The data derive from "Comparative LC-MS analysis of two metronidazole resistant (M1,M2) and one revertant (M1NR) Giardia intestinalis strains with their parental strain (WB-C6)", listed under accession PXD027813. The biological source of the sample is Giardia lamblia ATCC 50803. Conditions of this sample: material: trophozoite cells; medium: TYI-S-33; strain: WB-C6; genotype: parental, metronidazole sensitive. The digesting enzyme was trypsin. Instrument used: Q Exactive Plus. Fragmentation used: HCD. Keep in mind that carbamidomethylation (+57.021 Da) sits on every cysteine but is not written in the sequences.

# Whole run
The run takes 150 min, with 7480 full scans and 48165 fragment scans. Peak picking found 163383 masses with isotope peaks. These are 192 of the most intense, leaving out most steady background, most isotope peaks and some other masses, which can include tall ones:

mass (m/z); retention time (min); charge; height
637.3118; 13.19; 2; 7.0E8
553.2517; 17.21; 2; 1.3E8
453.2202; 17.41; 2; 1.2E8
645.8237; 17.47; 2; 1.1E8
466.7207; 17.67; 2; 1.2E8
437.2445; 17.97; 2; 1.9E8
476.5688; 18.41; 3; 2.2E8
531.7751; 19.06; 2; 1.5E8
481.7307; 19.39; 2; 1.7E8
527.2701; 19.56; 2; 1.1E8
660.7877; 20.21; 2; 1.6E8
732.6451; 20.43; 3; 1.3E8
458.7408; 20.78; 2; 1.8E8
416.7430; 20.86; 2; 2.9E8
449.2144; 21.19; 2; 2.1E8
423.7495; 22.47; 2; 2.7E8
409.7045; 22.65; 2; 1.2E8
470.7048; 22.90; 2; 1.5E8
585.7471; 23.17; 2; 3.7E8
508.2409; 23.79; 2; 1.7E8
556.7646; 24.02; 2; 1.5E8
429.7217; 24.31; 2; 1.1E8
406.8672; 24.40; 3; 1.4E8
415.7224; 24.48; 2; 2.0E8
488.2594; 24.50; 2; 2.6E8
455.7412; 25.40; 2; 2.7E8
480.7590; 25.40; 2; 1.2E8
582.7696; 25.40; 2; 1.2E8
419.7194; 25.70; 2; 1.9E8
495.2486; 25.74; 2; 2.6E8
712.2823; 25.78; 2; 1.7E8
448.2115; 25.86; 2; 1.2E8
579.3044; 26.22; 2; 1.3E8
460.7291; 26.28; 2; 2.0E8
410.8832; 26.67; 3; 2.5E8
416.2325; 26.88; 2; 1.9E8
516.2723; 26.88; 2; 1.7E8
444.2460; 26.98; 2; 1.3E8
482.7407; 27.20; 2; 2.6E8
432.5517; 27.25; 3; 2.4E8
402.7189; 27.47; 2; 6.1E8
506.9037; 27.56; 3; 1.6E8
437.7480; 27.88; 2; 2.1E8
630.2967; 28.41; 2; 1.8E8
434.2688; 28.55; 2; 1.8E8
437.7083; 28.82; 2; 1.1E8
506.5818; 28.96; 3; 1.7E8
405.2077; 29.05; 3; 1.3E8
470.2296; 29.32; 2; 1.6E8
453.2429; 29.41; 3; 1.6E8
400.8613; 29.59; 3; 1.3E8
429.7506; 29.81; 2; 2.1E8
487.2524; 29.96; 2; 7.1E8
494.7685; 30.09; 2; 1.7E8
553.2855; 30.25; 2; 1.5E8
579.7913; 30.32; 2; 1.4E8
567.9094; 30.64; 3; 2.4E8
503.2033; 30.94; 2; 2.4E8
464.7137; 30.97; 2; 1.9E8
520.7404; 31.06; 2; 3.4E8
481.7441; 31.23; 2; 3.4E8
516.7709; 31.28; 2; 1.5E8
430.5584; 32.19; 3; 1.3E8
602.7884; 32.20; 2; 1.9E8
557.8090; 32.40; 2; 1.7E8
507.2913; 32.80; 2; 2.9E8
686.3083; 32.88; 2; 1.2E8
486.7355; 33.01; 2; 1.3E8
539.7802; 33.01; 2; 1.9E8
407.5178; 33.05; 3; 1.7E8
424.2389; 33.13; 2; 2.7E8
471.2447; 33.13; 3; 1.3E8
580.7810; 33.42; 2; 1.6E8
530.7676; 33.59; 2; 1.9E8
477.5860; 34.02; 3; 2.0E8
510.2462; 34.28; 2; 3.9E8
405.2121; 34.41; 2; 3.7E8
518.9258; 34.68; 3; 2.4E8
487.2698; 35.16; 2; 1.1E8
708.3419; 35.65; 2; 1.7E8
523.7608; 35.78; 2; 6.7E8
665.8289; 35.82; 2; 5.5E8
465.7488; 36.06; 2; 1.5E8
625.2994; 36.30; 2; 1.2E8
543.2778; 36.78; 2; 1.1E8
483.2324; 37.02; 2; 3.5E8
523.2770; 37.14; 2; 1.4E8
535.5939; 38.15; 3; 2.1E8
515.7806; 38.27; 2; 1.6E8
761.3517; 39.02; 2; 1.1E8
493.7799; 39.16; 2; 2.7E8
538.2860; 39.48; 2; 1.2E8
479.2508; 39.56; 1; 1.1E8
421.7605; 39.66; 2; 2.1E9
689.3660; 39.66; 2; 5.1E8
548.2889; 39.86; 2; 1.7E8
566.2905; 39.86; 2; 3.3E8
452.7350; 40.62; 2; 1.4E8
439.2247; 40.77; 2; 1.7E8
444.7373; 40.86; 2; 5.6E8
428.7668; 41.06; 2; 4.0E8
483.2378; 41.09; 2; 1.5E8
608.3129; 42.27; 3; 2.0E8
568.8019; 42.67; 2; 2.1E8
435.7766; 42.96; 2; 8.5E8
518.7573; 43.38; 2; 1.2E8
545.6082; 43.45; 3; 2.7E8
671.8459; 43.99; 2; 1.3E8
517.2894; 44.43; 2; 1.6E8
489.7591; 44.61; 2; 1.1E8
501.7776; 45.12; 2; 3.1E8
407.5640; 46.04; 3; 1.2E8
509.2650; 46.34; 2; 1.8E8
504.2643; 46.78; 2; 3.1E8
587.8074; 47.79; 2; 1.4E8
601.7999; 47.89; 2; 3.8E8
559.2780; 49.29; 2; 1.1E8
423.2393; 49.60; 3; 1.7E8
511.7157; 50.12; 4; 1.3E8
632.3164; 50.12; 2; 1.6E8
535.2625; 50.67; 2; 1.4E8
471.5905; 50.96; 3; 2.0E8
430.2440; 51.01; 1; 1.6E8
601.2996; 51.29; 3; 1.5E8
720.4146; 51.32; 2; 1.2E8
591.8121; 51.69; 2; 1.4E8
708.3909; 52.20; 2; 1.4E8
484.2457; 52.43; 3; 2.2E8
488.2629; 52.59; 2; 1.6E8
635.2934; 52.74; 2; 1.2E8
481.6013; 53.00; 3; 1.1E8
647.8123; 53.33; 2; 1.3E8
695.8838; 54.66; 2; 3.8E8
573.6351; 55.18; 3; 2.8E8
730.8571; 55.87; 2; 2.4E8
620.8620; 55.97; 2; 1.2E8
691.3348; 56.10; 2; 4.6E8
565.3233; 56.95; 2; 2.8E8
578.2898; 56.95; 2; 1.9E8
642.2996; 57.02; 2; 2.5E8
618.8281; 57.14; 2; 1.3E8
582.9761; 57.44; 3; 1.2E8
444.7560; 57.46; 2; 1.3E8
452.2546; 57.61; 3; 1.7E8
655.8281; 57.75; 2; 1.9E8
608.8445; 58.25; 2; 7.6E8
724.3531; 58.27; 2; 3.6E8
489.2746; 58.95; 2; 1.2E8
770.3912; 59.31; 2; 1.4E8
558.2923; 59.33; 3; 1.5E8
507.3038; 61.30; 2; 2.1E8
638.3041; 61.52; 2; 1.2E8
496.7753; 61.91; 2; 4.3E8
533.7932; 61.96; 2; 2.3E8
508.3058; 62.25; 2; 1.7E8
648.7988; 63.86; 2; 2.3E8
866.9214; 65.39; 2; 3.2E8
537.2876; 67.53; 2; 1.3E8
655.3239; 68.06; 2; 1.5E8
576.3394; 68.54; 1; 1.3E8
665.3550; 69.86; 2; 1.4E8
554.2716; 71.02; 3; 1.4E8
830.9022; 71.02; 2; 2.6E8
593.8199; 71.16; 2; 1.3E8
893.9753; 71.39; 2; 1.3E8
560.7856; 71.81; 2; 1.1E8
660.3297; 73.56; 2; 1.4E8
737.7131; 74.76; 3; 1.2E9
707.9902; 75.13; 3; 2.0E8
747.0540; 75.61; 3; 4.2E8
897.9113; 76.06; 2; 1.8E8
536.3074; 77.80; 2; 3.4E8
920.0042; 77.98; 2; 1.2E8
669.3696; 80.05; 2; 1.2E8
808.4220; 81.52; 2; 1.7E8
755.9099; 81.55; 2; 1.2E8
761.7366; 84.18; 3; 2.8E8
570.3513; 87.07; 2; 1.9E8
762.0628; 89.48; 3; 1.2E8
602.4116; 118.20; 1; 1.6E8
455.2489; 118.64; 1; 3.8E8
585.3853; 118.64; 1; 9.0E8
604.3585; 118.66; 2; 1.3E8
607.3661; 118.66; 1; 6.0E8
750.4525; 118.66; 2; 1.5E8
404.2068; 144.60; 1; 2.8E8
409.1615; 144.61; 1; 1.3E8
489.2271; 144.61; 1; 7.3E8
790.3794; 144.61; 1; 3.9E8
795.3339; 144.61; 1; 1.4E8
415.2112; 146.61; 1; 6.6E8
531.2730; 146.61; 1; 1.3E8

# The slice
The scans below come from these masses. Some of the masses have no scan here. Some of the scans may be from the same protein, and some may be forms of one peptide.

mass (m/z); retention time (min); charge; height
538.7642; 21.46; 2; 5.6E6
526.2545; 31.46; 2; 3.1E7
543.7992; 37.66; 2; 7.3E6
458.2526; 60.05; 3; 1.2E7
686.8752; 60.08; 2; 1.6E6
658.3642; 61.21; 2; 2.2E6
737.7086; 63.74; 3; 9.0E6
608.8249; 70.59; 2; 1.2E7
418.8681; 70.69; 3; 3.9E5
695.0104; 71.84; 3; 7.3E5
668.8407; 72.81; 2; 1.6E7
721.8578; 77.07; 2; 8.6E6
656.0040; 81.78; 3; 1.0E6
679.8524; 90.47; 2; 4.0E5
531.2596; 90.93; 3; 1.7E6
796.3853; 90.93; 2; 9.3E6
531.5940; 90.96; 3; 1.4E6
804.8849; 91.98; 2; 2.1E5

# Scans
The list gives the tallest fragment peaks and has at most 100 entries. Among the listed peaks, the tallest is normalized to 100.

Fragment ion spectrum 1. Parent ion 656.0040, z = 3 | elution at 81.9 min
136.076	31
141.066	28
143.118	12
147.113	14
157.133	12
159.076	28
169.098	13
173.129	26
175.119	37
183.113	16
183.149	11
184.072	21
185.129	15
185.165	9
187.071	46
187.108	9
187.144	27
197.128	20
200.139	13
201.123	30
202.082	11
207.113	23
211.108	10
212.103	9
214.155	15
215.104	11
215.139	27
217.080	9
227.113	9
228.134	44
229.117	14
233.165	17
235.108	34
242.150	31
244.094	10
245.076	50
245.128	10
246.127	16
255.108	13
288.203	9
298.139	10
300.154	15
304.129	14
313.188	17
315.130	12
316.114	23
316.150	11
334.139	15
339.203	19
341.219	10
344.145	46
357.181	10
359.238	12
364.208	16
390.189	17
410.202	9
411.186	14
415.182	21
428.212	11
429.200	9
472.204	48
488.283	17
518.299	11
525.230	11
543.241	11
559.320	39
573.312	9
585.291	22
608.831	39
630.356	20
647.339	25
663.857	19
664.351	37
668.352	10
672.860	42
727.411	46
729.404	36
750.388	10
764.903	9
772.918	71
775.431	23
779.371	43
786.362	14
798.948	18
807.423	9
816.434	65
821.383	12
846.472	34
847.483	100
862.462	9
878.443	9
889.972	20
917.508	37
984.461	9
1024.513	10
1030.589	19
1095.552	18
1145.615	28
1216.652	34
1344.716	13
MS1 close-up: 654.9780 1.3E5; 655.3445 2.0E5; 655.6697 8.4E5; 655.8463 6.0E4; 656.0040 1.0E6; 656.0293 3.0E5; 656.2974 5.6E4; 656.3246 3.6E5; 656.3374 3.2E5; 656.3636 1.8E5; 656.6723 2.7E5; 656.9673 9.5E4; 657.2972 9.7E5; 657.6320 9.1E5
Best candidate: ADFSSLQADLAAKEETLR with an M+1 precursor (near certain)
Protein: Uncharacterized protein (GL50803_0010167, A8B3P4)
Fragment matches: 159.076: a2, 175.119: y1, 187.071: b2, 288.203: y2, 300.154: int(ADL), 313.188: int(LQA), 315.130: int(QAD), 334.139: b3, 428.212: int(LQAD), 518.299: y4, 573.312: y10^2, 608.831: y11^2, 647.339: y5, 663.857: y12-H2O^2, 664.351: y12-NH3^2, 672.860: y12^2, 729.404: y13^2, 772.918: y14^2, 775.431: y6, 807.423: y15-H2O^2, 816.434: y15^2, 846.472: y7, 889.972: y16^2, 917.508: y8, 1030.589: y9, 1145.615: y10, 1216.652: y11, 1344.716: y12

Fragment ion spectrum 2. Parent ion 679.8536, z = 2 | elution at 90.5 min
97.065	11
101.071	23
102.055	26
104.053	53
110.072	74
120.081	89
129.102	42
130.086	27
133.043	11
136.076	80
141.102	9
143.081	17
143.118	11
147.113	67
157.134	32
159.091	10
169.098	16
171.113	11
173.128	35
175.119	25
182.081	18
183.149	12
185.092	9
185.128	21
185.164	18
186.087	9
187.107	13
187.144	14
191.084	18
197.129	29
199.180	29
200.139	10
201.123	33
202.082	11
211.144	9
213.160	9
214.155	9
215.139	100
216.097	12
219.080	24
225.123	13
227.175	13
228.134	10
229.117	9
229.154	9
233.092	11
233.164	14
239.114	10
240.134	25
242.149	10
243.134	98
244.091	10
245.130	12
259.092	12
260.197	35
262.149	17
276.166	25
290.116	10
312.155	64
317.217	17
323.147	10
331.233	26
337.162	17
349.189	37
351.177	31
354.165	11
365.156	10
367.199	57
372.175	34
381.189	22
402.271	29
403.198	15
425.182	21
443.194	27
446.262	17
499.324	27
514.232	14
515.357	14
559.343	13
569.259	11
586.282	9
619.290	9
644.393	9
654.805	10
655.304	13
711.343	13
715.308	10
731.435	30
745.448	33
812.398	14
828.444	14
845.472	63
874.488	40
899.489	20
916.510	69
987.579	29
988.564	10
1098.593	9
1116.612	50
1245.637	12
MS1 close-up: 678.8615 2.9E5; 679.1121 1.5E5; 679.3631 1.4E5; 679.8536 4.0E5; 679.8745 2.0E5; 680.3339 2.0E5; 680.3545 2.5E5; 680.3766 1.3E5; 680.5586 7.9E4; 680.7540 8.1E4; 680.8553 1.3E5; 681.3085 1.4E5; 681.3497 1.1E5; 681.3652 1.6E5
Best candidate: (-17.03)-QLSMANSEIAALK (near certain)
Protein: Uncharacterized protein (GL50803_0010167, A8B3P4)
Fragment matches: 101.071: immonium Q, 102.055: immonium E, 104.053: immonium M, 129.102: y1-H2O, 130.086: y1-NH3, 147.113: y1, 197.129: a2, 225.123: b2, 260.197: y2, 290.116: int(SMA), 312.155: b3, 331.233: y3, 402.271: y4, 403.198: int(LSMA), 425.182: b4-H2O, 443.194: b4, 514.232: b5, 515.357: y5, 644.393: y6, 715.308: b7, 731.435: y7, 828.444: y8-NH3, 845.472: y8, 899.489: y9-NH3, 916.510: y9

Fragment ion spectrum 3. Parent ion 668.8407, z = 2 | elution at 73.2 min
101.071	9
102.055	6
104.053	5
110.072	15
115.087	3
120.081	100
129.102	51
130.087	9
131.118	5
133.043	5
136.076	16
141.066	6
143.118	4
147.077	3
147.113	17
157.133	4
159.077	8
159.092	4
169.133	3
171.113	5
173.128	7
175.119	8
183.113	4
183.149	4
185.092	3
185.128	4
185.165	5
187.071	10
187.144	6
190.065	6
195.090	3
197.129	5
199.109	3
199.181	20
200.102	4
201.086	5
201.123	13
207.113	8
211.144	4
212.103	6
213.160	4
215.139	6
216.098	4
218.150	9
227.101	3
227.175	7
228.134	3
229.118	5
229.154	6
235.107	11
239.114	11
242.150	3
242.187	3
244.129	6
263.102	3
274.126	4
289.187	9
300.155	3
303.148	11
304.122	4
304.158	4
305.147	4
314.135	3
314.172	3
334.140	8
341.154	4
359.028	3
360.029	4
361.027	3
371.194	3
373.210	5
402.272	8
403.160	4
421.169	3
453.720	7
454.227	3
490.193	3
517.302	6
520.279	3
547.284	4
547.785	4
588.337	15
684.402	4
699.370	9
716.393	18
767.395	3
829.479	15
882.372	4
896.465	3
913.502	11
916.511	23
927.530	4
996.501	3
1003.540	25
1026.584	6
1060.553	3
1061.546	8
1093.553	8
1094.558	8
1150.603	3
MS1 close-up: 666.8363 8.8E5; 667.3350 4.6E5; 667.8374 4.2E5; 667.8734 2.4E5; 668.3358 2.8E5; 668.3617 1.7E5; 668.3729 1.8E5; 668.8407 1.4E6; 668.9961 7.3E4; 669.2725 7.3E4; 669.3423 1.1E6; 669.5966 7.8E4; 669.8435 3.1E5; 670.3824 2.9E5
Best candidate: ADFSSLQADLAAK (near certain)
Protein: Uncharacterized protein (GL50803_0010167, A8B3P4)
Fragment matches: 101.071: immonium Q, 120.081: immonium F, 129.102: y1-H2O, 130.087: y1-NH3, 147.113: y1, 159.077: a2, 187.071: b2, 201.123: y2-NH3, 218.150: y2, 289.187: y3, 300.155: int(ADL), 334.140: b3, 371.194: int(ADLA), 402.272: y4, 403.160: b4-H2O, 421.169: b4, 490.193: b5-H2O, 517.302: y5, 588.337: y6, 699.370: y7-NH3, 716.393: y7, 829.479: y8, 916.511: y9, 1003.540: y10, 1150.603: y11

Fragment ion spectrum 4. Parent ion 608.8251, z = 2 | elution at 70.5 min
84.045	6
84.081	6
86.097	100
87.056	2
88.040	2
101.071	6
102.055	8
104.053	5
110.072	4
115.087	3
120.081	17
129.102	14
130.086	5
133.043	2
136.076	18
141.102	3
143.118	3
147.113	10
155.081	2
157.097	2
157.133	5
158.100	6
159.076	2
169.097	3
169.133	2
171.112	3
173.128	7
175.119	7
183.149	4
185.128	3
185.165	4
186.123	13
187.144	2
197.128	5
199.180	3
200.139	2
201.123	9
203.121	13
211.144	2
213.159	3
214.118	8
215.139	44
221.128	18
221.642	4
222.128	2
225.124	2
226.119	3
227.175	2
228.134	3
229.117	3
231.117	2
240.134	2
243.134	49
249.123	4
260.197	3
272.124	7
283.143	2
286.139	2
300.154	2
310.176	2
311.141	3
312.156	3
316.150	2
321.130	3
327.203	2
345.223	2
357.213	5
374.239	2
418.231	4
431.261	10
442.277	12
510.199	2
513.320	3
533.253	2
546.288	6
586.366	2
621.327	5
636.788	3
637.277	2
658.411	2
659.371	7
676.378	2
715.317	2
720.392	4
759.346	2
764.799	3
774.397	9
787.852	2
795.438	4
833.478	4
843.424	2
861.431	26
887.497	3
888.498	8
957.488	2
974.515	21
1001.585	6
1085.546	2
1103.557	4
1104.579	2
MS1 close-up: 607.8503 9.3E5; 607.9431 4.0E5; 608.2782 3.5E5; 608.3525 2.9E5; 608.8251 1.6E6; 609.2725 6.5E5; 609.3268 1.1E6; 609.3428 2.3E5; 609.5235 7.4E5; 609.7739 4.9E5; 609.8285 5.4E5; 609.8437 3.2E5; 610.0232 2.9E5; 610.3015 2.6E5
Best candidate: LEISDLDGNLK (near certain)
Protein: Uncharacterized protein (GL50803_0010167, A8B3P4)
Fragment matches: 84.045: immonium E-H2O, 84.081: immonium K-NH3, 86.097: immonium L/I, 87.056: immonium N, 88.040: immonium D, 102.055: immonium E, 129.102: y1-H2O, 130.086: y1-NH3, 147.113: y1, 173.128: int(IS-CO), 200.139: int(NL-CO), 201.123: int(IS), 215.139: a2, 225.124: b2-H2O, 228.134: int(NL), 229.117: int(DL), 243.134: b2, 260.197: y2, 286.139: int(LDG), 316.150: int(ISD), 357.213: y3-NH3, 374.239: y3, 431.261: y4, 546.288: y5, 659.371: y6, 774.397: y7, 861.431: y8, 957.488: y9-NH3, 974.515: y9, 1085.546: y10-H2O, 1103.557: y10

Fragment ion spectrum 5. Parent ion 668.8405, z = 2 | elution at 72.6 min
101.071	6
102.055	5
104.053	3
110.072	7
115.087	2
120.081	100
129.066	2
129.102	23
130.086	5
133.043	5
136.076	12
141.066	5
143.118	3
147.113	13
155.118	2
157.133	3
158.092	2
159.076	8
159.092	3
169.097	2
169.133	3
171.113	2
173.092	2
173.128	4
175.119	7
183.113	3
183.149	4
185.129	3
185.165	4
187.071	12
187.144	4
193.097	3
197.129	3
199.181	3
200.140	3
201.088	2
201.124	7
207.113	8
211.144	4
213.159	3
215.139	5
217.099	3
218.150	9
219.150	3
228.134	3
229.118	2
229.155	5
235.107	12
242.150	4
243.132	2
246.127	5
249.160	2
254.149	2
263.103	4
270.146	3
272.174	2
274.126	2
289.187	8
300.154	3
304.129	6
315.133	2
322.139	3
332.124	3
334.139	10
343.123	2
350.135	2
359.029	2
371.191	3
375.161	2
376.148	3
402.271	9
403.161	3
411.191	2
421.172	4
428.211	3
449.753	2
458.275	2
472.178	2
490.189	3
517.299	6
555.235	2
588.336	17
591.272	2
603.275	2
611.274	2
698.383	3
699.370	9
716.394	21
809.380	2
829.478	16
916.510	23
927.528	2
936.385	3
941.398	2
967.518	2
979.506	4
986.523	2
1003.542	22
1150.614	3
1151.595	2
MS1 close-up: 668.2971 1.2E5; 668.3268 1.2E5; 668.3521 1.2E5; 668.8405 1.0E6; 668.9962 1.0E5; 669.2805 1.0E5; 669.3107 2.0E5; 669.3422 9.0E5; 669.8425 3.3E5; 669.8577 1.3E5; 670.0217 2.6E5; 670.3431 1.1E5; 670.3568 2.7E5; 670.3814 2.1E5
Same precursor as scan 3. The peaks in common include that scan's y4, y5, y6, y7, y8, y9, y10 and y11.
Best candidate: ADFSSLQADLAAK (near certain)
Protein: Uncharacterized protein (GL50803_0010167, A8B3P4)
Fragment matches: 101.071: immonium Q, 120.081: immonium F, 129.102: y1-H2O, 130.086: y1-NH3, 147.113: y1, 157.133: int(LA-CO), 159.076: a2, 185.129: int(LA), 187.071: b2, 200.140: y2-H2O, 201.124: y2-NH3, 207.113: int(FS-CO), 217.099: int(FS-H2O), 218.150: y2, 229.118: int(DL), 235.107: int(FS), 242.150: int(LQ), 263.103: int(DF), 289.187: y3, 300.154: int(ADL), 304.129: int(FSS-H2O), 315.133: int(QAD), 322.139: int(FSS), 332.124: int(DFS-H2O), 334.139: b3, 350.135: int(DFS), 371.191: int(ADLA), 402.271: y4, 403.161: b4-H2O, 421.172: b4, 428.211: int(LQAD), 449.753: y9-H2O^2, 490.189: b5-H2O, 517.299: y5, 588.336: y6, 603.275: b6-H2O, 698.383: y7-H2O, 699.370: y7-NH3, 716.394: y7, 829.478: y8, 916.510: y9, 986.523: y10-NH3, 1003.542: y10, 1150.614: y11

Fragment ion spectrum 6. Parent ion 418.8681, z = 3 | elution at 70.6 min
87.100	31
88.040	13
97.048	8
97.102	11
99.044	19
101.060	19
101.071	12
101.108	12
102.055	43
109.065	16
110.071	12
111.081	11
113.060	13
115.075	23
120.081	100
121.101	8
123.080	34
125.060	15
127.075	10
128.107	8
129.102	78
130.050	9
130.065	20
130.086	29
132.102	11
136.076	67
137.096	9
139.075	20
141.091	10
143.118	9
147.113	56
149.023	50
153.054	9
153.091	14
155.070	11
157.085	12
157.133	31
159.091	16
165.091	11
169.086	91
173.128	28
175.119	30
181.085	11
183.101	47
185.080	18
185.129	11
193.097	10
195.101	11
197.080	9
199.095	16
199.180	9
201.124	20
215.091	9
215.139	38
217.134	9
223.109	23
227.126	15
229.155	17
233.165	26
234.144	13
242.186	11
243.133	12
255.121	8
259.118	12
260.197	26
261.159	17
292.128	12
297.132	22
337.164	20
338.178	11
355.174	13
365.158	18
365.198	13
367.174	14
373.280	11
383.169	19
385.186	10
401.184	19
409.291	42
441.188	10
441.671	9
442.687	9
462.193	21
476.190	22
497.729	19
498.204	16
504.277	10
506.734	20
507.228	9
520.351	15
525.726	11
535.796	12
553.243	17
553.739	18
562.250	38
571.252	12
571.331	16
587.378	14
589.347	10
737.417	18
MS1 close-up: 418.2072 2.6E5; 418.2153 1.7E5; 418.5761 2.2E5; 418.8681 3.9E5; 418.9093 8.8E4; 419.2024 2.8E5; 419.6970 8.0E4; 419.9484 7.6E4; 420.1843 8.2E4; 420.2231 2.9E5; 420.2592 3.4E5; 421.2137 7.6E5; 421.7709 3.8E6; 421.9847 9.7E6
Best candidate: LEISDLDGNLK with a calcium ion in place of two protons (+37.947 Da); the site is not settled (long shot)
Protein: Uncharacterized protein (GL50803_0010167, A8B3P4), if the peptide is right
Fragment matches: 88.040: immonium D, 101.108: immonium K, 102.055: immonium E, 129.102: y1-H2O, 130.086: y1-NH3, 147.113: y1, 215.139: a2, 242.186: y2-H2O, 243.133: b2, 260.197: y2, 441.188: y8-H2O^2, 497.729: y9-H2O^2, 506.734: y9^2, 562.250: y10-H2O^2, 571.252: y10^2

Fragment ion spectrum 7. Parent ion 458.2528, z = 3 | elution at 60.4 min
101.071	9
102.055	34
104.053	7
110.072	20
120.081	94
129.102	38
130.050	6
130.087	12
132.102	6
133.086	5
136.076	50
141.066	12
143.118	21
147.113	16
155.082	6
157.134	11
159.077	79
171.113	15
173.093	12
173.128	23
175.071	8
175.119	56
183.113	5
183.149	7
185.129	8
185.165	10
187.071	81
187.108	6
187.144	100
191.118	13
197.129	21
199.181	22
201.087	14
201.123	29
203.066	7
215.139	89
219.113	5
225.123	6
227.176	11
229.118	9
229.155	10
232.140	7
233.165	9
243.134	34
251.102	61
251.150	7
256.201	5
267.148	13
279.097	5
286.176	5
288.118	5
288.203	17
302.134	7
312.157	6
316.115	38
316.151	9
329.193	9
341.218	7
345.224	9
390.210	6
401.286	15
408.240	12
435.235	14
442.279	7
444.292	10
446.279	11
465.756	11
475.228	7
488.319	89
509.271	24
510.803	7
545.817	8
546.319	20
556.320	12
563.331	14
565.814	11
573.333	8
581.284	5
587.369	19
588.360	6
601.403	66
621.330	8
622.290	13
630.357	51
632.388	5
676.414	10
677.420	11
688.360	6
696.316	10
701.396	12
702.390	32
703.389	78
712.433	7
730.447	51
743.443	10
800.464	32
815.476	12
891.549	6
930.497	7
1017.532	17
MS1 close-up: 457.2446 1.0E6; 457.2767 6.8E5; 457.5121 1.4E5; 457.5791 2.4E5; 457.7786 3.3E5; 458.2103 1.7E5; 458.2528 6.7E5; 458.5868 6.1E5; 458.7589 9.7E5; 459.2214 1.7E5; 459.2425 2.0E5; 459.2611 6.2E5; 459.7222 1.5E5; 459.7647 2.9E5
Relative to scan 4, the neutral mass is about 156.10 Da heavier. The peaks in common include scan 4's b2. Moved by the same mass: scan 4's y4 to 587.369 (y5 here), y5 to 702.390 (y6 here), y6 to 815.476 (y7 here), y7 to 930.497 (y8 here), y8 to 1017.532 (y9 here).
Best candidate: LEISDLDGNLKR (near certain)
Protein: Uncharacterized protein (GL50803_0010167, A8B3P4)
Fragment matches: 102.055: immonium E, 175.119: y1, 215.139: a2, 225.123: b2-H2O, 243.134: b2, 408.240: y7^2, 465.756: y8^2, 509.271: y9^2, 565.814: y10^2, 587.369: y5, 621.330: y11-H2O^2, 702.390: y6, 815.476: y7, 930.497: y8, 1017.532: y9
Likely also present: DAEISLLR/2 at m/z 458.76, with 187.071: b2, 288.203: y2, 316.115: b3, 401.286: y3, 488.319: y4, 601.403: y5, 730.447: y6

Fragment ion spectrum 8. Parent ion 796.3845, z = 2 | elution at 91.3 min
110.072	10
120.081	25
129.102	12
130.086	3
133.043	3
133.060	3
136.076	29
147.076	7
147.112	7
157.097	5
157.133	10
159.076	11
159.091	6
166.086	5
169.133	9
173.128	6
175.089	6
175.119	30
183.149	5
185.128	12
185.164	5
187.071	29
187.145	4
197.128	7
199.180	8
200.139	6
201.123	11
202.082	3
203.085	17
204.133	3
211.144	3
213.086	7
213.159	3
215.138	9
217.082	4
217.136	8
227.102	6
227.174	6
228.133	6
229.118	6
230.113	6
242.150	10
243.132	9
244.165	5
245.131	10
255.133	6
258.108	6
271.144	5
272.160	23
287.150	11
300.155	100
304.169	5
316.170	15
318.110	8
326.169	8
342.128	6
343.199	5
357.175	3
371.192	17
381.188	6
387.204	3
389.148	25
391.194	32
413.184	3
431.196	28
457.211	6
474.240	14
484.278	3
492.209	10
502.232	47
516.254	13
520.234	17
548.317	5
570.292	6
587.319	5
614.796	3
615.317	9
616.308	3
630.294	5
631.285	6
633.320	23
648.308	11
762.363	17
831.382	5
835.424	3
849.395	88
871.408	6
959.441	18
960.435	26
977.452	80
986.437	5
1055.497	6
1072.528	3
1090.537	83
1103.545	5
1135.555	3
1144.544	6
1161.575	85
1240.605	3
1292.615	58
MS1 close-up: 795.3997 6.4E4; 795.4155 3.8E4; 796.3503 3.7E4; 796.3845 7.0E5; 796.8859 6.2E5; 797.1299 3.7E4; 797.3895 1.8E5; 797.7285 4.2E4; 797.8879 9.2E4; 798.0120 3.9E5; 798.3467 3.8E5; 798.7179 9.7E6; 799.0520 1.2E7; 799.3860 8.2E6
Best candidate: DAIMALQSELESER (near certain)
Protein: Uncharacterized protein (GL50803_0010167, A8B3P4)
Fragment matches: 157.133: int(AI-CO), 159.076: a2, 175.089: int(MA-CO), 175.119: y1, 185.128: int(AI), 187.071: b2, 203.085: int(MA), 215.138: int(EL-CO), 217.082: int(SE), 217.136: int(IM-CO), 242.150: int(LQ), 243.132: int(EL), 245.131: int(IM), 272.160: a3, 300.155: b3, 316.170: int(AIM), 387.204: int(AIMA), 391.194: y3, 413.184: b4-H2O, 431.196: b4, 474.240: a5, 502.232: b5, 520.234: y4, 587.319: a6, 615.317: b6, 633.320: y5, 762.363: y6, 831.382: y7-H2O, 849.395: y7, 959.441: b9, 960.435: y8-NH3, 977.452: y8, 1072.528: b10, 1090.537: y9, 1144.544: y10-NH3, 1161.575: y10, 1292.615: y11

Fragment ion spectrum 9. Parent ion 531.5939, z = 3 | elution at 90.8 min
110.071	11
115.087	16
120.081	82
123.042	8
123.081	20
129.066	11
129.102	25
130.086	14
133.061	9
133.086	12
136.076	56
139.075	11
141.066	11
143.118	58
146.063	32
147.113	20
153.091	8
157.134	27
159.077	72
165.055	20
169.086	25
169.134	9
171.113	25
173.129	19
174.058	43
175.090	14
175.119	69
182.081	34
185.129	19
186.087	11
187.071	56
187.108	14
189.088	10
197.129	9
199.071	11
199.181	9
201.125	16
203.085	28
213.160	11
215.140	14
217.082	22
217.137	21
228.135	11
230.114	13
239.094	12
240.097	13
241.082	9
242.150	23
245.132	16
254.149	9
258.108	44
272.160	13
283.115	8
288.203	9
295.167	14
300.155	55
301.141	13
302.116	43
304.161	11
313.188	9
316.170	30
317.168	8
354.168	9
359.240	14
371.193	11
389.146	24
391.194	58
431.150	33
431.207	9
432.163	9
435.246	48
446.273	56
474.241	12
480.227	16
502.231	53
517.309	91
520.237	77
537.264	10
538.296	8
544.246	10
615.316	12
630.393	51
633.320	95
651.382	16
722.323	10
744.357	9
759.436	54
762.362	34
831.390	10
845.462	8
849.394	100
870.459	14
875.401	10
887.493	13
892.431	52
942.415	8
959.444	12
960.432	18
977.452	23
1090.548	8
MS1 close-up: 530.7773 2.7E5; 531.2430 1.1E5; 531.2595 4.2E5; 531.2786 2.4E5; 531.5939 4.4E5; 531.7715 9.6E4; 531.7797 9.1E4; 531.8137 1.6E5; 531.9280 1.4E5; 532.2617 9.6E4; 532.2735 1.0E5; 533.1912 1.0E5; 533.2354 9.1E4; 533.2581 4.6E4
Best candidate: DAIMALQSELESER with an M+1 precursor (near certain)
Protein: Uncharacterized protein (GL50803_0010167, A8B3P4)
Fragment matches: 159.077: a2, 175.119: y1, 187.071: b2, 272.160: a3, 300.155: b3, 304.161: y2, 313.188: int(ALQ), 316.170: int(AIM), 391.194: y3, 474.241: a5, 480.227: y8-H2O^2, 502.231: b5, 520.237: y4, 537.264: y9-NH3^2, 615.316: b6, 633.320: y5, 744.357: y6-H2O, 762.362: y6, 831.390: y7-H2O, 849.394: y7, 942.415: b9-NH3, 959.444: b9, 960.432: y8-NH3, 977.452: y8

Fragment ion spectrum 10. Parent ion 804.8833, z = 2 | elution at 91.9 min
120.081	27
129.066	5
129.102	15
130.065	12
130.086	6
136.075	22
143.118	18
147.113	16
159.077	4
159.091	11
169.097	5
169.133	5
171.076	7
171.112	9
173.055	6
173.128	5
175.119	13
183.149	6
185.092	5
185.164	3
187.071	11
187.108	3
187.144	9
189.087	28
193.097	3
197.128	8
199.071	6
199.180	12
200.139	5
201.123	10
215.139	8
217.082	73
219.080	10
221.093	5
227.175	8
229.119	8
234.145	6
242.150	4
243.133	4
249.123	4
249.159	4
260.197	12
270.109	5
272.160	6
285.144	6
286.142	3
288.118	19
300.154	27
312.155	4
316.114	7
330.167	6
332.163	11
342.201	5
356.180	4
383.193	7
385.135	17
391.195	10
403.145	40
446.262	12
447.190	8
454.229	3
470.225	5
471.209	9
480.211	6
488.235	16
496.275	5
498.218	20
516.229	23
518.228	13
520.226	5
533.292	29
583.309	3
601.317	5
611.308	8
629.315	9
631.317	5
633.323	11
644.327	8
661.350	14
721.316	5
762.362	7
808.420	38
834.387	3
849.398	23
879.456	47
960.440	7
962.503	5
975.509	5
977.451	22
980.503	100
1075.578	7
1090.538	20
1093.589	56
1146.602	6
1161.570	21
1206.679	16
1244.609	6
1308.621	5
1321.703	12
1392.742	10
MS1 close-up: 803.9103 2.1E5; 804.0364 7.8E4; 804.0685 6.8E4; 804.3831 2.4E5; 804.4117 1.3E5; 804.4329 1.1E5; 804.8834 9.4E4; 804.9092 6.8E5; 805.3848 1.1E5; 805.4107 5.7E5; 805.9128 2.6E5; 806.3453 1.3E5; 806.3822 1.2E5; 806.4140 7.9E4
Best candidate: DAIM(+15.99)ALQSELESER with an M+1 precursor (near certain)
Protein: Uncharacterized protein (GL50803_0010167, A8B3P4)
Fragment matches: 159.077: a2, 175.119: y1, 187.071: b2, 272.160: a3, 300.154: b3, 383.193: b4-CH4SO, 391.195: y3, 447.190: b4, 454.229: b5-CH4SO, 518.228: b5, 520.226: y4, 631.317: b6, 633.323: y5, 762.362: y6, 849.398: y7, 960.440: y8-NH3, 977.451: y8, 1090.538: y9, 1161.570: y10, 1244.609: y11-CH4SO, 1308.621: y11

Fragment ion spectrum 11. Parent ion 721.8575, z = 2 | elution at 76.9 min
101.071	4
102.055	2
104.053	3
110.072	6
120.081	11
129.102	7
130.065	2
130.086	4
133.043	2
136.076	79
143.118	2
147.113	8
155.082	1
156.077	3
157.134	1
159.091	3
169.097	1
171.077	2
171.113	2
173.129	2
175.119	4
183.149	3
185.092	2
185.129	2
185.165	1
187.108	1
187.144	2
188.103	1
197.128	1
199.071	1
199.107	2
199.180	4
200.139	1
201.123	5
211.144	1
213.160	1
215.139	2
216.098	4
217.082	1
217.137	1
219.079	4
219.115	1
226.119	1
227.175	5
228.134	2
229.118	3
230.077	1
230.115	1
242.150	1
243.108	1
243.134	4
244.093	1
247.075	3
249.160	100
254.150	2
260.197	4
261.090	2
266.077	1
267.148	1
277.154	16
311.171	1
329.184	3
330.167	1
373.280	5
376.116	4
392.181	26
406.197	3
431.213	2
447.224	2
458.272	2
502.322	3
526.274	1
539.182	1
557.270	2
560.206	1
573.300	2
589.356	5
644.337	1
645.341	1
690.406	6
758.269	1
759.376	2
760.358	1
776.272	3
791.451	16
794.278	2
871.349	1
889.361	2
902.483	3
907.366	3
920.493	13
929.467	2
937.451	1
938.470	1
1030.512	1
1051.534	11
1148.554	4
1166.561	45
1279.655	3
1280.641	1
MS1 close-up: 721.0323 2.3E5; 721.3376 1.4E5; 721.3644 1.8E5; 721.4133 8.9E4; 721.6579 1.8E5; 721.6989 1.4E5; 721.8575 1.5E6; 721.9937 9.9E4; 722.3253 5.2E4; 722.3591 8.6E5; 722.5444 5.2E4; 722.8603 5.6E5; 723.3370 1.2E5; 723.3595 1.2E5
Best candidate: YIDMETTSELLK (near certain)
Protein: Uncharacterized protein (GL50803_0010167, A8B3P4)
Fragment matches: 102.055: immonium E, 104.053: immonium M, 129.102: y1-H2O, 130.086: y1-NH3, 136.076: immonium Y, 147.113: y1, 199.071: int(SE-H2O), 199.180: int(LL-CO), 201.123: int(ID-CO), 215.139: int(EL-CO), 217.082: int(SE), 219.079: int(DM-CO), 227.175: int(LL), 229.118: int(ID), 243.134: int(EL), 247.075: int(DM), 249.160: a2, 260.197: y2, 261.090: int(ME), 277.154: b2, 330.167: int(SEL), 373.280: y3, 376.116: int(DME), 392.181: b3, 431.213: int(TSEL), 502.322: y4, 526.274: y9^2, 589.356: y5, 690.406: y6, 791.451: y7, 902.483: y8-H2O, 920.493: y8, 1051.534: y9, 1148.554: y10-H2O, 1166.561: y10, 1279.655: y11

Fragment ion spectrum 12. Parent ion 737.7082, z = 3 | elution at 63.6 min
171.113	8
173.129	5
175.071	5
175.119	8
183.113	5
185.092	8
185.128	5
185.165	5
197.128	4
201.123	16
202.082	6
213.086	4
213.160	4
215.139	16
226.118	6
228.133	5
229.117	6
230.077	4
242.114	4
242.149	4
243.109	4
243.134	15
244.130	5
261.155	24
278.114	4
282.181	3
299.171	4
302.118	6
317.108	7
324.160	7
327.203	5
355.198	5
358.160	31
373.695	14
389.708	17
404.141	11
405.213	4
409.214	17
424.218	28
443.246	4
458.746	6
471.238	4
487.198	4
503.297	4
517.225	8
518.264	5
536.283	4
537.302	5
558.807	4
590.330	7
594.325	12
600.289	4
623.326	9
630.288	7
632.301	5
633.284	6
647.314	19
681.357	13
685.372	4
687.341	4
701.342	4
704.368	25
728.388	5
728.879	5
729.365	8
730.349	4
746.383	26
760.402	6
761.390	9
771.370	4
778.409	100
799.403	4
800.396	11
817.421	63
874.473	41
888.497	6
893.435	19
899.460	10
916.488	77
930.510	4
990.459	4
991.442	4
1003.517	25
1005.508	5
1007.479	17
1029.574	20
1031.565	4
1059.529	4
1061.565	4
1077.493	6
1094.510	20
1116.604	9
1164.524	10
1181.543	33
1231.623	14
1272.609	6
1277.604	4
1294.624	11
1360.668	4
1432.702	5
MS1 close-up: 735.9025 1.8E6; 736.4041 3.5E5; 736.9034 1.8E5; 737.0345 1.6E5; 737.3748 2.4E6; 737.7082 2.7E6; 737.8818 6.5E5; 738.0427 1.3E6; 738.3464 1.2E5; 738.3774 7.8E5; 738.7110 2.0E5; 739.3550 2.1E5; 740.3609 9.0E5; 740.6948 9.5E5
Best candidate: KFENQVAVLSSNDPSGLYNK with an M+1 precursor (near certain)
Protein: Uncharacterized protein (GL50803_0010167, A8B3P4)
Fragment matches: 171.113: int(VA), 173.129: int(LS-CO), 175.071: int(SS), 183.113: int(LS-H2O), 185.092: int(PS), 185.165: int(VL-CO), 201.123: int(LS), 202.082: int(SN), 213.086: int(DP), 213.160: int(VL), 228.133: int(QV), 230.077: int(ND), 242.114: int(PSG), 243.109: int(NQ), 244.130: y2-NH3, 261.155: y2, 278.114: int(YN), 299.171: int(QVA), 317.108: int(SND), 324.160: b5^2, 355.198: int(PSGL), 373.695: b6^2, 389.708: y7^2, 404.141: int(SSND), 405.213: b3, 409.214: b7^2, 424.218: y3, 458.746: b8^2, 518.264: int(PSGLY), 537.302: y4, 558.807: b10^2, 594.325: y5, 630.288: b5-NH3, 632.301: int(PSGLYN), 647.314: b5, 681.357: y6, 746.383: b6, 760.402: y7-H2O, 761.390: y7-NH3, 778.409: y7, 799.403: b7-H2O, 800.396: b7-NH3, 817.421: b7, 888.497: a8, 893.435: y8, 899.460: b8-NH3, 916.488: b8, 990.459: y9-NH3, 1007.479: y9, 1029.574: b9, 1077.493: y10-NH3, 1094.510: y10, 1116.604: b10, 1164.524: y11-NH3, 1181.543: y11, 1277.604: y12-NH3, 1294.624: y12, 1432.702: b13

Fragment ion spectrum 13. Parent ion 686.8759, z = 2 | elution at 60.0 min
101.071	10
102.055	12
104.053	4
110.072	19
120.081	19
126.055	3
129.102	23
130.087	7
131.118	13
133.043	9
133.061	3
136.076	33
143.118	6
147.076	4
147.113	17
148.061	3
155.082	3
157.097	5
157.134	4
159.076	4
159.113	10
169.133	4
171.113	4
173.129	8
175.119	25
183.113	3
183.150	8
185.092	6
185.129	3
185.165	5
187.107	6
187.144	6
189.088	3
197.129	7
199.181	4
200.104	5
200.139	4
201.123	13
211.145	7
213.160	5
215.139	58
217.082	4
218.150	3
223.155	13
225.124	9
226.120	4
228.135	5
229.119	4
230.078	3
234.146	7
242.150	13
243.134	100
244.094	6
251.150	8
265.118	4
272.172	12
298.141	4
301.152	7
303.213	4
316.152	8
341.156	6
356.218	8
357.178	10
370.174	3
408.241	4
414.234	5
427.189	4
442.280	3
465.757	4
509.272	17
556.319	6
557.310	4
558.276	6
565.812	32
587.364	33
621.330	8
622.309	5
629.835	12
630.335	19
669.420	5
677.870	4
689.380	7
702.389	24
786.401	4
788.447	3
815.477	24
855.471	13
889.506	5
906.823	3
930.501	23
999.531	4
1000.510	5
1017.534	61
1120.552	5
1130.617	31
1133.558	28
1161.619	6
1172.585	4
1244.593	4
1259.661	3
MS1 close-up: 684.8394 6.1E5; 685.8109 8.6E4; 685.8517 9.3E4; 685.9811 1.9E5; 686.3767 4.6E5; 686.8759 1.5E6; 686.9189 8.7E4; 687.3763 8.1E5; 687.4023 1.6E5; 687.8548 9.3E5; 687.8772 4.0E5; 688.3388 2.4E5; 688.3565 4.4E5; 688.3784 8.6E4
Same neutral mass as scan 7, in a different charge state and at about the same time. The peaks in common include scan 7's y6, y7, y7^2, y8, y8^2, y9, y9^2 and y10^2.
Best candidate: LEISDLDGNLKR (near certain)
Protein: Uncharacterized protein (GL50803_0010167, A8B3P4)
Fragment matches: 102.055: immonium E, 173.129: int(IS-CO), 175.119: y1, 183.113: int(IS-H2O), 200.139: int(NL-CO), 201.123: int(IS), 215.139: a2, 225.124: b2-H2O, 228.135: int(NL), 229.119: int(DL), 243.134: b2, 298.141: int(ISD-H2O), 303.213: y2, 316.152: int(ISD), 356.218: b3, 408.241: y7^2, 465.757: y8^2, 509.272: y9^2, 558.276: b5, 565.812: y10^2, 587.364: y5, 621.330: y11-H2O^2, 630.335: y11^2, 677.870: prec-H2O^2, 702.389: y6, 815.477: y7, 930.501: y8, 999.531: y9-H2O, 1000.510: y9-NH3, 1017.534: y9, 1130.617: y10, 1259.661: y11
Likely also present: LQDYGEINGIPR/2 at m/z 687.85, with 242.150: b2, 272.172: y2, 357.178: b3, 442.280: y4, 556.319: y5, 855.471: y8, 1133.558: y10

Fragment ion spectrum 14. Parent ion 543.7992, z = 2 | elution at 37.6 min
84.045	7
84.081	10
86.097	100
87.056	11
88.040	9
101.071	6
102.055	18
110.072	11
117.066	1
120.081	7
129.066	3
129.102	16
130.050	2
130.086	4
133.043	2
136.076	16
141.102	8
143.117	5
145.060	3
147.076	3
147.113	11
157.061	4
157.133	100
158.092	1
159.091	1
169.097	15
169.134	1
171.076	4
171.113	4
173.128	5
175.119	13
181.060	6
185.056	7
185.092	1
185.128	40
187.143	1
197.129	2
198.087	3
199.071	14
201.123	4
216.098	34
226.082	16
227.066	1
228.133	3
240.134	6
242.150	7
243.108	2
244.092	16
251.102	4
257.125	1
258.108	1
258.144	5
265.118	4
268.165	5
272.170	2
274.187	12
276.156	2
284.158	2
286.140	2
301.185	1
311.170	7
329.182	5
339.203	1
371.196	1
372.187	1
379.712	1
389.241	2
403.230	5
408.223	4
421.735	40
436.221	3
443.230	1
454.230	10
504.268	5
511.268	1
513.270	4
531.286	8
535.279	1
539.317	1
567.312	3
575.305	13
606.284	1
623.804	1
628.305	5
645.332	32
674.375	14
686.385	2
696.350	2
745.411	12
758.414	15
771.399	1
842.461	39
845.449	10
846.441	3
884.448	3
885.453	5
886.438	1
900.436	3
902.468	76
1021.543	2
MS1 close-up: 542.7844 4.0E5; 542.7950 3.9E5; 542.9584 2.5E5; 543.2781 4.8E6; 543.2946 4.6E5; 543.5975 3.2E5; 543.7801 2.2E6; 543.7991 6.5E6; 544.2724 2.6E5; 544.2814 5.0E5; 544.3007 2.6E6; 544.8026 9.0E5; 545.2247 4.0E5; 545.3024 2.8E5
Best candidate: ALGSINQEVR (near certain)
Protein: Uncharacterized protein (GL50803_0010167, A8B3P4)
Fragment matches: 84.045: immonium E-H2O, 86.097: immonium L/I, 87.056: immonium N, 101.071: immonium Q, 102.055: immonium E, 117.066: int(GS-CO), 143.117: int(LG-CO), 145.060: int(GS), 157.133: a2, 158.092: y1-NH3, 171.113: int(LG), 173.128: int(SI-CO), 175.119: y1, 185.128: b2, 201.123: int(SI), 228.133: int(IN), 240.134: int(LGS-H2O), 242.150: b3, 243.108: int(NQ), 258.108: int(QE), 258.144: int(LGS), 274.187: y2, 301.185: a4, 311.170: b4-H2O, 329.182: b4, 371.196: y6-NH3^2, 372.187: int(GSIN), 379.712: y6^2, 403.230: y3, 531.286: y4, 628.305: y5-NH3, 645.332: y5, 758.414: y6, 845.449: y7, 902.468: y8

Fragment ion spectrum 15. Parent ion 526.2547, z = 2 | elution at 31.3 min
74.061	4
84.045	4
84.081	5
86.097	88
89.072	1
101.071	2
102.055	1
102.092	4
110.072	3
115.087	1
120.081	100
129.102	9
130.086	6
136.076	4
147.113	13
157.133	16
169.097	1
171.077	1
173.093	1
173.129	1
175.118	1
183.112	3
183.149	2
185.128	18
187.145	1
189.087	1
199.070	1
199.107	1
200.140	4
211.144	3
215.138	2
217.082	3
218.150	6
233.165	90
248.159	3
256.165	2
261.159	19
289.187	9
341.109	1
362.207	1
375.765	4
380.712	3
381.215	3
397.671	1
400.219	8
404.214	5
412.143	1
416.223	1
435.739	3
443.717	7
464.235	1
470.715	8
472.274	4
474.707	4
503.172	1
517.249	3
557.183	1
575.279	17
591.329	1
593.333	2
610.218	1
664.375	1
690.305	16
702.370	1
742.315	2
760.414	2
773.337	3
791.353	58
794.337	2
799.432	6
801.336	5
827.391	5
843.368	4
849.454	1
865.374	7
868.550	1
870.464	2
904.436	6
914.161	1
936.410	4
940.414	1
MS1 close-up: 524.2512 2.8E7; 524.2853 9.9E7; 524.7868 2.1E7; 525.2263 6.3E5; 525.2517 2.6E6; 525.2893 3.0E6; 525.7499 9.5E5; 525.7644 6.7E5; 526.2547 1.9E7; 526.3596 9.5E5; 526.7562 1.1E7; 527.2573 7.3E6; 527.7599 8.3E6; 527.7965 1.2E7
Best candidate: FLTDGNDAAK (near certain)
Protein: Uncharacterized protein (GL50803_0010167, A8B3P4)
Fragment matches: 74.061: immonium T, 84.081: immonium K-NH3, 86.097: immonium L/I, 120.081: immonium F, 129.102: y1-H2O, 130.086: y1-NH3, 147.113: y1, 187.145: int(LT-CO), 189.087: int(TD-CO), 199.070: int(TD-H2O), 200.140: y2-H2O, 215.138: int(LT), 217.082: int(TD), 218.150: y2, 233.165: a2, 261.159: b2, 289.187: y3, 362.207: b3, 404.214: y4, 443.717: y9-H2O^2, 517.249: prec-H2O^2, 575.279: y6, 690.305: y7, 773.337: y8-H2O, 791.353: y8, 904.436: y9

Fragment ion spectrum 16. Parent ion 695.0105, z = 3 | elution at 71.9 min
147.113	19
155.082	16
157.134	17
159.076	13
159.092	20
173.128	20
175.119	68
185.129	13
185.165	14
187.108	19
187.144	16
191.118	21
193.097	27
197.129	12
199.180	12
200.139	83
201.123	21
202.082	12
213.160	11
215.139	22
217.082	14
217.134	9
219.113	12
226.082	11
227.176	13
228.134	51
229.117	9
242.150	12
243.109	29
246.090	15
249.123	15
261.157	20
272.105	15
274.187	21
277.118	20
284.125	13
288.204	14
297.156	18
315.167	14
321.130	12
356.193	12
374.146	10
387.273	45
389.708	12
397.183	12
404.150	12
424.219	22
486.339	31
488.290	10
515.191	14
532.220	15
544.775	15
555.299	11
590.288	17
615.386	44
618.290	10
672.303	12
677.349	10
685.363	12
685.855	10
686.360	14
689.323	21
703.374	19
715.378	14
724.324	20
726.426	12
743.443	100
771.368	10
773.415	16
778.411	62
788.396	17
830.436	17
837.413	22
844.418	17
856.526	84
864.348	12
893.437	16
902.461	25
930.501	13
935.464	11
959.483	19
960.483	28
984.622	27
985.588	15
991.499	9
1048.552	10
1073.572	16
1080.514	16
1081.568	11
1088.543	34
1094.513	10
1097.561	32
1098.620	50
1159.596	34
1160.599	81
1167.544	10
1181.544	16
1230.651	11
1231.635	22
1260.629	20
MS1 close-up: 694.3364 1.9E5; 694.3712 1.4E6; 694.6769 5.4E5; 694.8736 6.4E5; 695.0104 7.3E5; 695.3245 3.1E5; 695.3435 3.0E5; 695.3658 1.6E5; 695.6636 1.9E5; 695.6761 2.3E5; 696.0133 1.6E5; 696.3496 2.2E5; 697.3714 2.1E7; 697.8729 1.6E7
Best candidate: FENQVAVLSSNDPSGLYNK with an M+1 precursor (very likely)
Protein: Uncharacterized protein (GL50803_0010167, A8B3P4)
Fragment matches: 147.113: y1, 249.123: a2, 261.157: y2, 277.118: b2, 389.708: y7^2, 424.219: y3, 618.290: b5, 672.303: b6-NH3, 689.323: b6, 771.368: b7-NH3, 778.411: y7, 788.396: b7, 893.437: y8, 1094.513: y10, 1181.544: y11

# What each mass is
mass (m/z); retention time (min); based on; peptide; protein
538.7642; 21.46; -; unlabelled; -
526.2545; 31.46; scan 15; FLTDGNDAAK; Uncharacterized protein (A8B3P4)
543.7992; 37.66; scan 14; ALGSINQEVR; Uncharacterized protein (A8B3P4)
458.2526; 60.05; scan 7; LEISDLDGNLKR; Uncharacterized protein (A8B3P4)
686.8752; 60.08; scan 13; LEISDLDGNLKR; Uncharacterized protein (A8B3P4)
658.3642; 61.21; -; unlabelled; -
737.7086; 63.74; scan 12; KFENQVAVLSSNDPSGLYNK with an M+1 precursor; Uncharacterized protein (A8B3P4)
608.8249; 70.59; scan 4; LEISDLDGNLK; Uncharacterized protein (A8B3P4)
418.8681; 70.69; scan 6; LEISDLDGNLK with a calcium ion in place of two protons (+37.947 Da) (unlocalised) (only a guess); Uncharacterized protein (A8B3P4), if the peptide is right
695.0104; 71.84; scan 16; FENQVAVLSSNDPSGLYNK with an M+1 precursor; Uncharacterized protein (A8B3P4)
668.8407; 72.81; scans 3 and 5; ADFSSLQADLAAK; Uncharacterized protein (A8B3P4)
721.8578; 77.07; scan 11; YIDMETTSELLK; Uncharacterized protein (A8B3P4)
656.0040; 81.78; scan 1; ADFSSLQADLAAKEETLR with an M+1 precursor; Uncharacterized protein (A8B3P4)
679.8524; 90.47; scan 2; (-17.03)-QLSMANSEIAALK; Uncharacterized protein (A8B3P4)
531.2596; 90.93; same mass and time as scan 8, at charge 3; DAIMALQSELESER; Uncharacterized protein (A8B3P4)
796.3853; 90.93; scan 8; DAIMALQSELESER; Uncharacterized protein (A8B3P4)
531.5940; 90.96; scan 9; DAIMALQSELESER with an M+1 precursor; Uncharacterized protein (A8B3P4)
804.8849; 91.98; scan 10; DAIM(+15.99)ALQSELESER with an M+1 precursor; Uncharacterized protein (A8B3P4)

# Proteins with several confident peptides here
- Scans 1, 2, 3, 4, 5, 7, 8, 9, 10, 11, 12, 13, 14, 15 and 16: 11 peptides of Uncharacterized protein (GL50803_0010167, A8B3P4). These scans cover residues 17-40, 45-76 and 98-150 of its 1190 residues. Scan 6 may belong here too.